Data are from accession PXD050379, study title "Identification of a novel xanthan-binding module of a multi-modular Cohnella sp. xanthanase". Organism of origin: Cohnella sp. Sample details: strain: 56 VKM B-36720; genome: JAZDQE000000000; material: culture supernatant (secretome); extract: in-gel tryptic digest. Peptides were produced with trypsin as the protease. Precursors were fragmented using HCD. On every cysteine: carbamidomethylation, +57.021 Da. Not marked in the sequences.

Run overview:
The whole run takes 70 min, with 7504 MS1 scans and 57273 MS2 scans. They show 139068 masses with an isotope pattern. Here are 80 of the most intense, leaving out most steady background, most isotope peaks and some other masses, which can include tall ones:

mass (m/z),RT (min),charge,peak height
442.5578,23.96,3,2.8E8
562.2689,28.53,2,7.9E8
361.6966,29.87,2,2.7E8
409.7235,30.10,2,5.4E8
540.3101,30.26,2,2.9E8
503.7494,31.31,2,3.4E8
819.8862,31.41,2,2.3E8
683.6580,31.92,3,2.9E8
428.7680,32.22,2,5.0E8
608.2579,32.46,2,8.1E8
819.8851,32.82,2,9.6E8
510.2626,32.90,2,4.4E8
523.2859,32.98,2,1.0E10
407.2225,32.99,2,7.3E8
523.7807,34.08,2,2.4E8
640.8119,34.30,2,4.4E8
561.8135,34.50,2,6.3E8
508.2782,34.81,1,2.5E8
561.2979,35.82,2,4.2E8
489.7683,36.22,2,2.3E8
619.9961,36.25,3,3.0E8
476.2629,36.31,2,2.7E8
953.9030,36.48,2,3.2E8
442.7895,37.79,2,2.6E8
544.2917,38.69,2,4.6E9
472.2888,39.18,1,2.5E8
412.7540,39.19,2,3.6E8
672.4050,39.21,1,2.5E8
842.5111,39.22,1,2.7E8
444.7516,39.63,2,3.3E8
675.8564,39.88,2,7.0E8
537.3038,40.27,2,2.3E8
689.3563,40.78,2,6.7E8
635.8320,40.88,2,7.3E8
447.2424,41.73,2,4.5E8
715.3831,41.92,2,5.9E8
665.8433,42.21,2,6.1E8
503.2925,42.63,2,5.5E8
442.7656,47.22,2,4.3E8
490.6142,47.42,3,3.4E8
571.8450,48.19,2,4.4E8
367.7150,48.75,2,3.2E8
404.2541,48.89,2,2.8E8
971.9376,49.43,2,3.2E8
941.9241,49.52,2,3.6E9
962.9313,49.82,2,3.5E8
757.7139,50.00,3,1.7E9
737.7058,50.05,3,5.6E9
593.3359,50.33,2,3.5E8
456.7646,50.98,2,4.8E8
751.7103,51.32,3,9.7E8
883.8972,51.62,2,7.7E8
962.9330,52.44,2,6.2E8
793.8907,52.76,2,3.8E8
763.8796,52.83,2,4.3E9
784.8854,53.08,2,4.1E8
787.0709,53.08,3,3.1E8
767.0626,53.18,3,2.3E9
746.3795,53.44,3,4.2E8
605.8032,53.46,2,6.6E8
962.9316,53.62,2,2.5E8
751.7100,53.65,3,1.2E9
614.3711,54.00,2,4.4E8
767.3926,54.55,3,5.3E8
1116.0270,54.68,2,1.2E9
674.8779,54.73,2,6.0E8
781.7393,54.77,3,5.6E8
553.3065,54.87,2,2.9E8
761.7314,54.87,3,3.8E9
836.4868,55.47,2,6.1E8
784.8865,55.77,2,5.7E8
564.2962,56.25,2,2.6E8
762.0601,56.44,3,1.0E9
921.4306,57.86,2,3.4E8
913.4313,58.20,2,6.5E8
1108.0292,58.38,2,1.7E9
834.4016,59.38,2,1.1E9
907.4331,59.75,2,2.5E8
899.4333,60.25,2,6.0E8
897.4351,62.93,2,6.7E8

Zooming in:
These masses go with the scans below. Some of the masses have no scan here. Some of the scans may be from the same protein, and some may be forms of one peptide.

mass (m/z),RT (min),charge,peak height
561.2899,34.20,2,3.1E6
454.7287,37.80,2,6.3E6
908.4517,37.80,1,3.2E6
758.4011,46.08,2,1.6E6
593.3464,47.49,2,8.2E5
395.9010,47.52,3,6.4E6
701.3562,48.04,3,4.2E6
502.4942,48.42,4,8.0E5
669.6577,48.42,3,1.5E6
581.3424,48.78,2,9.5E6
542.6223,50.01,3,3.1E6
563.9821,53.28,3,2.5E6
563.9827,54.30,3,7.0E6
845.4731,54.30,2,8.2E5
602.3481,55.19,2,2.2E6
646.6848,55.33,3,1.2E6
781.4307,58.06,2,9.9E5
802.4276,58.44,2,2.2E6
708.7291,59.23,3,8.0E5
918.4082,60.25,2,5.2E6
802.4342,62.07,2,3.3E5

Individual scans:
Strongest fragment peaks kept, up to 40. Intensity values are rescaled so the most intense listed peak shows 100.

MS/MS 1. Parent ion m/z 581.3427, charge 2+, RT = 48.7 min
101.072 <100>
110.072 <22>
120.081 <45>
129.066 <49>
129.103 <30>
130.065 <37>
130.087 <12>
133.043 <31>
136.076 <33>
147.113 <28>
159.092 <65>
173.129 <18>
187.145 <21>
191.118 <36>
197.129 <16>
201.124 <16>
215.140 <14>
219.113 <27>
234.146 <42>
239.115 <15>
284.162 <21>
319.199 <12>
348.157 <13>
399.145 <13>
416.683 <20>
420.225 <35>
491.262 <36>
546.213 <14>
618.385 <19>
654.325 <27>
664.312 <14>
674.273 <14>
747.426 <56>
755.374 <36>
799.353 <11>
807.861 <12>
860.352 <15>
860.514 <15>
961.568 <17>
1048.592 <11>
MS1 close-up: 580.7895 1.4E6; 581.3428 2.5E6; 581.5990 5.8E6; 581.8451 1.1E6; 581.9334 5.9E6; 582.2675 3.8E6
Top candidate: LSTIESVIATK, secure, 99%
Fragment matches: y1 = 147.113; y3 = 319.199; y6 = 618.385; y7 = 747.426; y8 = 860.514; y9 = 961.568; y10 = 1048.592; b2 = 201.124; y1-H2O = 129.103; y1-NH3 = 130.087; b3-H2O = 284.162; a2 = 173.129

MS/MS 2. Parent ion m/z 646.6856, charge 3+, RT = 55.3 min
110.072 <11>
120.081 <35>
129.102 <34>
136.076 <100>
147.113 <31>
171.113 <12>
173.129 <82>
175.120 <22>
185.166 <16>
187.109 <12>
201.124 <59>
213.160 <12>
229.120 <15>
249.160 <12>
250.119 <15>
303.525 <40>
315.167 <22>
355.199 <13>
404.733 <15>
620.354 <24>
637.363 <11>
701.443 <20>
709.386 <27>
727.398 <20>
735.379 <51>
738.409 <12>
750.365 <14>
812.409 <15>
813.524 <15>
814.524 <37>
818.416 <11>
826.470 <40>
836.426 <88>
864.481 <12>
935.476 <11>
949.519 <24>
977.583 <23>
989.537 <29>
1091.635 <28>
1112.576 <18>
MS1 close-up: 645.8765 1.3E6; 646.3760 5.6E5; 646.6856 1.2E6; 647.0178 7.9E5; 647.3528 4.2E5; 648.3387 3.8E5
Top candidate: KDSVPVTVYLTN(deam)GFQIR, probable, 90%
Fragment matches: y1 = 175.120; y5 = 620.354; y6 = 735.379; y7 = 836.426; y8 = 949.519; y9 = 1112.576; b7 = 727.398; b8 = 826.470; b9 = 989.537; y7-H2O = 818.416; b7-H2O = 709.386; b7-H2O++ = 355.199; b8-H2O++ = 404.733; int. VT-CO = 173.129; int. SV = 187.109; int. VT = 201.124; imm(F) = 120.081; imm(Y) = 136.076

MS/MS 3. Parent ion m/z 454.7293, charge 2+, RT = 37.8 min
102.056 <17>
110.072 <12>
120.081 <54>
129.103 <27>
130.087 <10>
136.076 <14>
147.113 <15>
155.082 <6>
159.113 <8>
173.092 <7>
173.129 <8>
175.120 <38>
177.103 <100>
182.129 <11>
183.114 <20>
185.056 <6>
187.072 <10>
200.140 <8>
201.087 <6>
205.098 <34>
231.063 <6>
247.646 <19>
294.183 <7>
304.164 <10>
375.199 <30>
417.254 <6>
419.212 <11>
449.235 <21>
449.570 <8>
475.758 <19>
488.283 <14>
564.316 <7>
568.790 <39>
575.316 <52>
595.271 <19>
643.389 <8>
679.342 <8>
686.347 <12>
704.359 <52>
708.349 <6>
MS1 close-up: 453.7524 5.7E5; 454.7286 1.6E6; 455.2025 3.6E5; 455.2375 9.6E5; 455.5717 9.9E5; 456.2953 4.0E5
Top candidate: GFESIAER, secure, 98%
Fragment matches: y1 = 175.120; y2 = 304.164; y3 = 375.199; y4 = 488.283; y5 = 575.316; y6 = 704.359; b2 = 205.098; y6-H2O = 686.347; a2 = 177.103; int. AE-CO = 173.092; int. AE = 201.087; imm(E) = 102.056; imm(F) = 120.081

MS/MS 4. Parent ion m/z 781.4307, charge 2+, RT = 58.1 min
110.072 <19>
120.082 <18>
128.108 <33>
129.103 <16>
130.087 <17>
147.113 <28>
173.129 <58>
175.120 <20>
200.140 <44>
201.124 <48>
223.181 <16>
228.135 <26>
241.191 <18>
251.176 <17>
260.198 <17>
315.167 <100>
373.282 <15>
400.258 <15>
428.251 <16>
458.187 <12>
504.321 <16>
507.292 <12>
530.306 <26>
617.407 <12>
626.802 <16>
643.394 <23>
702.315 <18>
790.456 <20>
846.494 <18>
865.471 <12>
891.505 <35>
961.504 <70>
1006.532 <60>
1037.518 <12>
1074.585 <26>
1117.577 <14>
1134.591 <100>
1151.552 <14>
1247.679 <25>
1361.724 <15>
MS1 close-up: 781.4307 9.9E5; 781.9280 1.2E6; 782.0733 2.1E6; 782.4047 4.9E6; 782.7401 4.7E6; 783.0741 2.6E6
Top candidate: SINIQDTFLNQLR, probable, 90%
Fragment matches: y1 = 175.120; y4 = 530.306; y5 = 643.394; y6 = 790.456; y7 = 891.505; y8 = 1006.532; y9 = 1134.591; y10 = 1247.679; y11 = 1361.724; b2 = 201.124; b3 = 315.167; b4 = 428.251; a2 = 173.129; a4 = 400.258; int. IN-CO = 200.140; int. IN = 228.135; imm(F) = 120.082

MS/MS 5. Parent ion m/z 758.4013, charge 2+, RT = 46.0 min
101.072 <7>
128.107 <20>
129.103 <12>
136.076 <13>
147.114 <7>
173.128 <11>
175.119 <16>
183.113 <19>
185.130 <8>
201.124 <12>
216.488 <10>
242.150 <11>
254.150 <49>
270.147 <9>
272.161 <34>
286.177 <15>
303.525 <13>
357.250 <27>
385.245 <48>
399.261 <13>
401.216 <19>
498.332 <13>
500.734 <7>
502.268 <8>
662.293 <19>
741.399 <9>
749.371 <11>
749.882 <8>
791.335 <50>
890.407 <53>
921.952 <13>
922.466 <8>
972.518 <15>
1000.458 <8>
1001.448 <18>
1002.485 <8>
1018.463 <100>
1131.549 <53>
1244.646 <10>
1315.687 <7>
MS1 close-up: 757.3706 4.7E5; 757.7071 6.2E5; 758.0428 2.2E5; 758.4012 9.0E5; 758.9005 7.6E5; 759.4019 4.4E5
Top candidate: VTALIQVECTPER, secure, 99%
Fragment matches: y1 = 175.119; y3 = 401.216; y4 = 502.268; y5 = 662.293; y6 = 791.335; y7 = 890.407; y8 = 1018.463; y9 = 1131.549; y10 = 1244.646; b2 = 201.124; b3 = 272.161; b4 = 385.245; b5 = 498.332; y8-H2O = 1000.458; y8-NH3 = 1001.448; y8-H2O++ = 500.734; b2-H2O = 183.113; b3-H2O = 254.150; a2 = 173.128; a4 = 357.250; precursor-NH3++ = 749.882; int. AL = 185.130; int. IQ = 242.150; int. TAL = 286.177; int. TALI = 399.261; imm(Q) = 101.072

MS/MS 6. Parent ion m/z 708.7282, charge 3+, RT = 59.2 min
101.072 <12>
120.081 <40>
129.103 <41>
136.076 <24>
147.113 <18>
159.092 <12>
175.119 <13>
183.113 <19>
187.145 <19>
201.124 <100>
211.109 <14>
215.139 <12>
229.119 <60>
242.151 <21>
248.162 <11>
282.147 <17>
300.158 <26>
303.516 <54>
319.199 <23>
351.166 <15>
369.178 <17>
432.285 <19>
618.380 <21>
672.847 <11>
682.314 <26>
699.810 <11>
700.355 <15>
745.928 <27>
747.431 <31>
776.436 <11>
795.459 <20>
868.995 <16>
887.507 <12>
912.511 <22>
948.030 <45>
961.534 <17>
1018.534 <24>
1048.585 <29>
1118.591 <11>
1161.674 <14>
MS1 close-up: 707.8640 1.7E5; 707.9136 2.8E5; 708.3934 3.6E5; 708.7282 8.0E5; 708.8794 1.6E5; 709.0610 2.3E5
Top candidate: EVASFVSNKLSTIESVIATK via the M+1 peak, secure, 99%
Fragment matches: y1 = 147.113; y2 = 248.162; y3 = 319.199; y4 = 432.285; y6 = 618.380; y7 = 747.431; y10 = 1048.585; y11 = 1161.674; y14++ = 745.928; y15++ = 795.459; y16++ = 868.995; y17++ = 912.511; y18++ = 948.030; b2 = 229.119; b3 = 300.158; y1-H2O = 129.103; b2-H2O = 211.109; b3-H2O = 282.147; b4-H2O = 369.178; a2 = 201.124; int. TI-CO = 187.145; int. TI = 215.139; imm(F) = 120.081

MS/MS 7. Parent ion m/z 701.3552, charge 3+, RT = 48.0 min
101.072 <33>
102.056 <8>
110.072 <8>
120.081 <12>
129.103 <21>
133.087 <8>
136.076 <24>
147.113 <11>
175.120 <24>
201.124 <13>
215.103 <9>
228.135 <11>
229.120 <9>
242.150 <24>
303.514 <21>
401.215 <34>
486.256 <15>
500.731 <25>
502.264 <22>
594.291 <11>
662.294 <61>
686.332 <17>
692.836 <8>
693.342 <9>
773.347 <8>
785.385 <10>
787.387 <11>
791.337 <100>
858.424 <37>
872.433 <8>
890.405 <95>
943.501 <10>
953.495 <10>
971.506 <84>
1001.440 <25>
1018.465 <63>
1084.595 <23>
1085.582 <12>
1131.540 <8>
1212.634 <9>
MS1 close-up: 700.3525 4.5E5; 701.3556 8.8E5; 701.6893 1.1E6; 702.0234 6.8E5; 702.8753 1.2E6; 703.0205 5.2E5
Relative to scan 5, the neutral mass is about 586.26 Da heavier. Shared peaks include that scan's y1, y3, y4, y5, y6, y7, y8 and y9. Shifted by that mass: that scan's b2 to 787.387 (b7 here), b3 to 858.424 (b8 here), b4 to 971.506 (b9 here), b5 to 1084.595 (b10 here).
Top candidate: VDDEKVTALIQVECTPER, secure, 99%
Fragment matches: y1 = 175.120; y3 = 401.215; y4 = 502.264; y5 = 662.294; y6 = 791.337; y7 = 890.405; y8 = 1018.465; y9 = 1131.540; b2 = 215.103; b6 = 686.332; b7 = 787.387; b8 = 858.424; b9 = 971.506; b9++ = 486.256; b10 = 1084.595; y8-NH3 = 1001.440; y8-H2O++ = 500.731; b9-H2O = 953.495; int. VT = 201.124; int. QV = 228.135; int. VE = 229.120; int. IQ = 242.150; imm(Q) = 101.072; imm(E) = 102.056

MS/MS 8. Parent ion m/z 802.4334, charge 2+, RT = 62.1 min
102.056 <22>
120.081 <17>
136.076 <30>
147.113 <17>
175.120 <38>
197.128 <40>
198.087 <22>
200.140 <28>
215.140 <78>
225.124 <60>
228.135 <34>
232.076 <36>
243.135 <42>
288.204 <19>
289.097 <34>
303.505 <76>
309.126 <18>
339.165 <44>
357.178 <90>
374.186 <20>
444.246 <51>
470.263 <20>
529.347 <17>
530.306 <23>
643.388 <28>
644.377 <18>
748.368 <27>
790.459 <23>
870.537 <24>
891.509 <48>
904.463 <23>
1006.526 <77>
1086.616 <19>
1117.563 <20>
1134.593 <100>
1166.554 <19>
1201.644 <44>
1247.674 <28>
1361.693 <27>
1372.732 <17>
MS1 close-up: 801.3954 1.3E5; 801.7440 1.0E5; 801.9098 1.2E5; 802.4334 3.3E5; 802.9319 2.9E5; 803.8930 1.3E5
Relative to scan 4, the neutral mass is about 42.01 Da heavier. Shared peaks include scan 4's y1, y4, y5, y6, y7, y8, y9 and y10. Moved by the same mass: scan 4's b2 to 243.135, b3 to 357.178, b4 to 470.263.
Top candidate: (ac)-SINIQDTFLNQLR, probable, 85% / other, outside chance, 15%
Fragment matches: y1 = 175.120; y2 = 288.204; y4 = 530.306; y5 = 643.388; y6 = 790.459; y7 = 891.509; y8 = 1006.526; y9 = 1134.593; y10 = 1247.674; b2 = 243.135; b3 = 357.178; b4 = 470.263; y9-NH3 = 1117.563; b2-H2O = 225.124; b3-H2O = 339.165; a1 = 102.056; a2 = 215.140; int. IN-CO = 200.140; int. IN = 228.135; imm(F) = 120.081

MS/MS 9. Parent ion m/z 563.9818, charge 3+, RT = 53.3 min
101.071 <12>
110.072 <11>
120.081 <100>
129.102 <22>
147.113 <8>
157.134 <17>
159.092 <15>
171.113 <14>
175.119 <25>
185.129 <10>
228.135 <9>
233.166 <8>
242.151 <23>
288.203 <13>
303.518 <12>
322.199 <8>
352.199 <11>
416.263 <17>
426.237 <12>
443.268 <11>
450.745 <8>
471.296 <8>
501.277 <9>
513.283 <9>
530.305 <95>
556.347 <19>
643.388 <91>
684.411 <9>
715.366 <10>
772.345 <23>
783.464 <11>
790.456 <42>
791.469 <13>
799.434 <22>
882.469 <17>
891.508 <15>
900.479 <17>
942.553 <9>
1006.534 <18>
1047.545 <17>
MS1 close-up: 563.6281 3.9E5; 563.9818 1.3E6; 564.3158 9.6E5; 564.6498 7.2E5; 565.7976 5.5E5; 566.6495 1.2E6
Against scan 4, this peptide measures about 128.08 Da heavier. The peaks in common include that scan's y1, y4, y5, y6, y7 and y8.
Top candidate: KSINIQDTFLNQLR, secure, 99%
Fragment matches: y1 = 175.119; y2 = 288.203; y3 = 416.263; y4 = 530.305; y5 = 643.388; y5++ = 322.199; y6 = 790.456; y7 = 891.508; y8 = 1006.534; b5 = 556.347; b6 = 684.411; b7 = 799.434; b8 = 900.479; b8++ = 450.745; b9 = 1047.545; y4-NH3 = 513.283; b4-NH3 = 426.237; b8-H2O = 882.469; int. IN = 228.135; int. IQ = 242.151; imm(Q) = 101.071; imm(F) = 120.081

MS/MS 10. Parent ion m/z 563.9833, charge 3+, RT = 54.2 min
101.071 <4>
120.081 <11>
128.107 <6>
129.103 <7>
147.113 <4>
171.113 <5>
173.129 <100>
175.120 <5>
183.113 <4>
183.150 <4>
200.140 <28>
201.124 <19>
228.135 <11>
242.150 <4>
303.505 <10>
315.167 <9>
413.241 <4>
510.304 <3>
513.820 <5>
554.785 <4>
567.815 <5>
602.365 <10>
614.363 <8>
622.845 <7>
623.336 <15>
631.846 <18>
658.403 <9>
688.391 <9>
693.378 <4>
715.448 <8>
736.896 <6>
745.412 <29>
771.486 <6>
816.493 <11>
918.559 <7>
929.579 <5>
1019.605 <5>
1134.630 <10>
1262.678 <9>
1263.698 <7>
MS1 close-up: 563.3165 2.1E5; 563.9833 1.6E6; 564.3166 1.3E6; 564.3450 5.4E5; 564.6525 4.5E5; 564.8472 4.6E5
Against scan 4, this peptide measures about 128.08 Da heavier. Recurring here: scan 4's b2 and b3. Moved by the same mass: that scan's y4 to 658.403 (y5 here), y5 to 771.486 (y6 here), y7 to 1019.605 (y8 here), y8 to 1134.630 (y9 here), y9 to 1262.678 (y10 here).
Top candidate: SINIQDTFLNQLRK, secure, 99%
Fragment matches: y1 = 147.113; y5 = 658.403; y6 = 771.486; y7 = 918.559; y8 = 1019.605; y8++ = 510.304; y9 = 1134.630; y9++ = 567.815; y10 = 1262.678; y10++ = 631.846; y11++ = 688.391; y12++ = 745.412; b2 = 201.124; b3 = 315.167; y1-H2O = 129.103; y3-NH3++ = 200.140; y10-H2O++ = 622.845; y10-NH3++ = 623.336; y12-NH3++ = 736.896; b2-H2O = 183.113; a2 = 173.129; int. IN = 228.135; int. IQ = 242.150; imm(Q) = 101.071; imm(F) = 120.081

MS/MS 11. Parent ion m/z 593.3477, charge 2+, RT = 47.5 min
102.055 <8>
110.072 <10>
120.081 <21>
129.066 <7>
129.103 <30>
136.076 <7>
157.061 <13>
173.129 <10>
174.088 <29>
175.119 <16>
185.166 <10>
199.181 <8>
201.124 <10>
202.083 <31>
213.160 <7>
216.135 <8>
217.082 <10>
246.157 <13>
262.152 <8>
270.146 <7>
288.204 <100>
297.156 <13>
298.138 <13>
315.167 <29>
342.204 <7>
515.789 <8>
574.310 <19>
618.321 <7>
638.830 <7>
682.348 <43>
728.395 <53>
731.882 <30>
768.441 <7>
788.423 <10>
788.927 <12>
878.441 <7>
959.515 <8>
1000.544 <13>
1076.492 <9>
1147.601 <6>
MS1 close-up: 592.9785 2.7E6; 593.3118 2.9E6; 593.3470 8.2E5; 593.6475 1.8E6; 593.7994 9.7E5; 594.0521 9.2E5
Top candidate: ILDLLKEDAR, probable, 90%
Fragment matches: y1 = 175.119; y2 = 246.157; y5 = 618.321; y8 = 959.515; b3 = 342.204; a2 = 199.181; imm(E) = 102.055

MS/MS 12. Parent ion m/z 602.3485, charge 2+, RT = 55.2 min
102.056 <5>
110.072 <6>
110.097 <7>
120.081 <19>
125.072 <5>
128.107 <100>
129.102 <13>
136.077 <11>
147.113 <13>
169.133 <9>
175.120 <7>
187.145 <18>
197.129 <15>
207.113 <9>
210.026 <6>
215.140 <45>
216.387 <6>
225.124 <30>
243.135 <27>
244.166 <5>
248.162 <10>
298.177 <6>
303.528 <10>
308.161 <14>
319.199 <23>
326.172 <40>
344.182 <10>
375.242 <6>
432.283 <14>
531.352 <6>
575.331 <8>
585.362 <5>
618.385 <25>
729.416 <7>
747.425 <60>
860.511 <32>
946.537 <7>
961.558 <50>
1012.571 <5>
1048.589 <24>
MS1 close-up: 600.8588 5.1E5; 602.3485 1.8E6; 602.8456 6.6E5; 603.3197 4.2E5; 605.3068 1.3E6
Relative to scan 1, the neutral mass is about 42.01 Da heavier. The peaks in common include that scan's y1, y3, y6, y7, y8, y9 and y10. Moved by the same mass: scan 1's b2 to 243.135.
Top candidate: (ac)-LSTIESVIATK, probable, 85% / other, outside chance, 15%
Fragment matches: y1 = 147.113; y2 = 248.162; y3 = 319.199; y4 = 432.283; y5 = 531.352; y6 = 618.385; y7 = 747.425; y8 = 860.511; y9 = 961.558; y10 = 1048.589; b2 = 243.135; b3 = 344.182; y1-H2O = 129.102; y7-H2O = 729.416; b2-H2O = 225.124; b3-H2O = 326.172; a1 = 128.107; a2 = 215.140; imm(E) = 102.056

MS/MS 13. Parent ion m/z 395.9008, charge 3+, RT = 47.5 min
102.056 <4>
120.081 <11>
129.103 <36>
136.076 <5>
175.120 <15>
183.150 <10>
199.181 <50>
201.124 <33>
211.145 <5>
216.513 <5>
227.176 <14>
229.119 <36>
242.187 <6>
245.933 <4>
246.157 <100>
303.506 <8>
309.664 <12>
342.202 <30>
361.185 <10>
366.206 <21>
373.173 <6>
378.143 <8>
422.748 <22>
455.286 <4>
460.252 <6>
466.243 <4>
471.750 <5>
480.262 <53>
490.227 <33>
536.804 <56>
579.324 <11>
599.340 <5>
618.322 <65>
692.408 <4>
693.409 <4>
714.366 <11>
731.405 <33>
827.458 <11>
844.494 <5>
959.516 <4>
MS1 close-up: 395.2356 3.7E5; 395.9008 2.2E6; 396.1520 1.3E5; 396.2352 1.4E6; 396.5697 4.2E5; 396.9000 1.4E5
The same neutral mass as scan 11, at another charge and at about the same time. Recurring here: that scan's b3, y1, y2, y5 and y8.
Top candidate: ILDLLKEDAR, secure, 99%
Fragment matches: y1 = 175.120; y2 = 246.157; y3 = 361.185; y4 = 490.227; y5 = 618.322; y5++ = 309.664; y6 = 731.405; y6++ = 366.206; y7 = 844.494; y7++ = 422.748; y8 = 959.516; y8++ = 480.262; y9++ = 536.804; b2 = 227.176; b3 = 342.202; b4 = 455.286; y7-NH3 = 827.458; y8-NH3++ = 471.750; a2 = 199.181; int. LD-CO = 201.124; int. LD = 229.119; int. LK = 242.187; int. KED = 373.173; imm(E) = 102.056

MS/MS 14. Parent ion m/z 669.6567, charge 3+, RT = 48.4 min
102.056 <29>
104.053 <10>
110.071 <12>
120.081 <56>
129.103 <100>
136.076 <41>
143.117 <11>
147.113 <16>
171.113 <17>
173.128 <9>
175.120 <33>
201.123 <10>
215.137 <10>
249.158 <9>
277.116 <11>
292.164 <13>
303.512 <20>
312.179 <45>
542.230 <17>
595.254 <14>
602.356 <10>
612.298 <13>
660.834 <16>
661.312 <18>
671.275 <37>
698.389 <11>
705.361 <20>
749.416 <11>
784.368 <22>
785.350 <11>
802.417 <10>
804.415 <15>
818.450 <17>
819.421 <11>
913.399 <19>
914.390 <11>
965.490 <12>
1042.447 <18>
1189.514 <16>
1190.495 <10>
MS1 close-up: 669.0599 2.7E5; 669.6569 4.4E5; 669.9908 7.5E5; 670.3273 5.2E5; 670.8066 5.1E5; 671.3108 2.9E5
Top candidate: YKQDGIIFEEIEDDHR, secure, 99%
Fragment matches: y1 = 175.120; y2 = 312.179; y4 = 542.230; y5 = 671.275; y6 = 784.368; y7 = 913.399; y8 = 1042.447; y9 = 1189.514; y9++ = 595.254; b2 = 292.164; b6 = 705.361; b7 = 818.450; b8 = 965.490; b10++ = 612.298; y13-H2O++ = 785.350; int. GI-CO = 143.117; int. GI = 171.113; imm(E) = 102.056; imm(H) = 110.071; imm(F) = 120.081; imm(Y) = 136.076

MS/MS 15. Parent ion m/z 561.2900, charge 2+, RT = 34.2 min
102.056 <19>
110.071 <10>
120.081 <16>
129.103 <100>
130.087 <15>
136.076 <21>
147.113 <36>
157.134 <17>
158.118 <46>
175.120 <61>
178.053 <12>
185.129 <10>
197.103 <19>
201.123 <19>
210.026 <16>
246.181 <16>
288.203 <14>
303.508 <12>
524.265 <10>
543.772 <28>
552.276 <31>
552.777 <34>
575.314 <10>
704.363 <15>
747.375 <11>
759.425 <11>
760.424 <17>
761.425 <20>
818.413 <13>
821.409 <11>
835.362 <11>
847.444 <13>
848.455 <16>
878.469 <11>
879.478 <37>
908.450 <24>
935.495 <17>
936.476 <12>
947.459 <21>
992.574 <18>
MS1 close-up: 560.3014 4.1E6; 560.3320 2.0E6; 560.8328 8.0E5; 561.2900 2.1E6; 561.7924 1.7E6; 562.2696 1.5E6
Against scan 3, this peptide measures about 213.12 Da heavier. Shared peaks include that scan's y1, y5 and y6.
Top candidate: GRGFESIAER, secure, 99%
Fragment matches: y1 = 175.120; y5 = 575.314; y6 = 704.363; y8 = 908.450; b7 = 747.375; b8 = 818.413; b9 = 947.459; y9-NH3++ = 524.265; b2-NH3 = 197.103; precursor-H2O++ = 552.276; precursor-NH3++ = 552.777; imm(E) = 102.056; imm(F) = 120.081

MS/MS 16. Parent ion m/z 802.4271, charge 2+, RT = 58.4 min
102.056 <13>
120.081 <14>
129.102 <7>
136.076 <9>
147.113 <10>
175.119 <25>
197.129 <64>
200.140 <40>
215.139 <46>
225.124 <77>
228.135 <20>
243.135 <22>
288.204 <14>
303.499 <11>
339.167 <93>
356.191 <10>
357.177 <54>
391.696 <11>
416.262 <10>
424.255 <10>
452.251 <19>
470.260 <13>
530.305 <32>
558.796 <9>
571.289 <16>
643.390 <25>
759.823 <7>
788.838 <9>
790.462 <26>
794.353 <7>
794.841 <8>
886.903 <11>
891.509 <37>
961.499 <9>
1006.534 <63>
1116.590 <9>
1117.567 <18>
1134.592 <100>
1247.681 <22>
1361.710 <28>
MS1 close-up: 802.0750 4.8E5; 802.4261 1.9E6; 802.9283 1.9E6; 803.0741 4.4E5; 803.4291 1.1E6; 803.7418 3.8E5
Same precursor as scan 8, but 4 min earlier. The peaks in common include scan 8's y2, y4, y5, y6, y7, y8, y9 and y10.
Top candidate: (ac)-SINIQDTFLNQLR, favoured, 80% / other, outside chance, 20%
Fragment matches: y1 = 175.119; y2 = 288.204; y3 = 416.262; y4 = 530.305; y5 = 643.390; y6 = 790.462; y7 = 891.509; y8 = 1006.534; y9 = 1134.592; y10 = 1247.681; y11 = 1361.710; b2 = 243.135; b3 = 357.177; b4 = 470.260; y9-H2O = 1116.590; y9-NH3 = 1117.567; y9-H2O++ = 558.796; b2-H2O = 225.124; b3-H2O = 339.167; b4-H2O = 452.251; a1 = 102.056; a2 = 215.139; int. IN-CO = 200.140; int. IN = 228.135; int. NIQ = 356.191; imm(F) = 120.081

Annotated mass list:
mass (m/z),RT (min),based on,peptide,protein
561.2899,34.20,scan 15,GRGFESIAER,Lrp/AsnC family transcriptional regulator (A0ABT6TFM0)
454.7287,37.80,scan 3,GFESIAER,Lrp/AsnC family transcriptional regulator (A0ABT6TFM0)
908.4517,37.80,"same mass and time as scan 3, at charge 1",GFESIAER,Lrp/AsnC family transcriptional regulator (A0ABT6TFM0)
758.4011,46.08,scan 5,VTALIQVECTPER,Lrp/AsnC family transcriptional regulator (A0ABT6TFM0)
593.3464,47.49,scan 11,ILDLLKEDAR,Lrp/AsnC family transcriptional regulator (A0ABT6TFM0)
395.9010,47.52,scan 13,ILDLLKEDAR,Lrp/AsnC family transcriptional regulator (A0ABT6TFM0)
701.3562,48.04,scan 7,VDDEKVTALIQVECTPER,Lrp/AsnC family transcriptional regulator (A0ABT6TFM0)
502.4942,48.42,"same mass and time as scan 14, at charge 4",YKQDGIIFEEIEDDHR,a variant or close relative of Lrp/AsnC family transcriptional regulator (A0ABT6TFM0)
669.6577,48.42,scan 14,YKQDGIIFEEIEDDHR,a variant or close relative of Lrp/AsnC family transcriptional regulator (A0ABT6TFM0)
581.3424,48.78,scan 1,LSTIESVIATK,Lrp/AsnC family transcriptional regulator (A0ABT6TFM0)
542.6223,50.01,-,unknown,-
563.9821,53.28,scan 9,KSINIQDTFLNQLR,hfq
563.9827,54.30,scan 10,SINIQDTFLNQLRK,hfq
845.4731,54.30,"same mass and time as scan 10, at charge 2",SINIQDTFLNQLRK,hfq
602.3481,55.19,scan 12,(ac)-LSTIESVIATK,Lrp/AsnC family transcriptional regulator (A0ABT6TFM0)
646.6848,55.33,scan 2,KDSVPVTVYLTN(deam)GFQIR,hfq
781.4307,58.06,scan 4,SINIQDTFLNQLR,hfq
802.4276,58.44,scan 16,(ac)-SINIQDTFLNQLR (uncertain),"hfq, if the peptide is right"
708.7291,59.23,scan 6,EVASFVSNKLSTIESVIATK via the M+1 peak,Lrp/AsnC family transcriptional regulator (A0ABT6TFM0)
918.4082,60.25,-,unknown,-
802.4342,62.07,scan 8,(ac)-SINIQDTFLNQLR,hfq

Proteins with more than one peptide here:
- Scans 1, 3, 5, 6, 7, 11, 12, 13, 14 and 15: 8 peptides of Lrp/AsnC family transcriptional regulator (KB449_06660, A0ABT6TFM0, Cohnella hashimotonis) or of its close relatives.
- Scans 2, 4, 8, 9 and 10: 4 peptides of RNA-binding protein Hfq (hfq, A0ABT6TFJ4, Cohnella hashimotonis). These scans cover residues 3-33 of its 80 residues. Scan 16 may belong here too.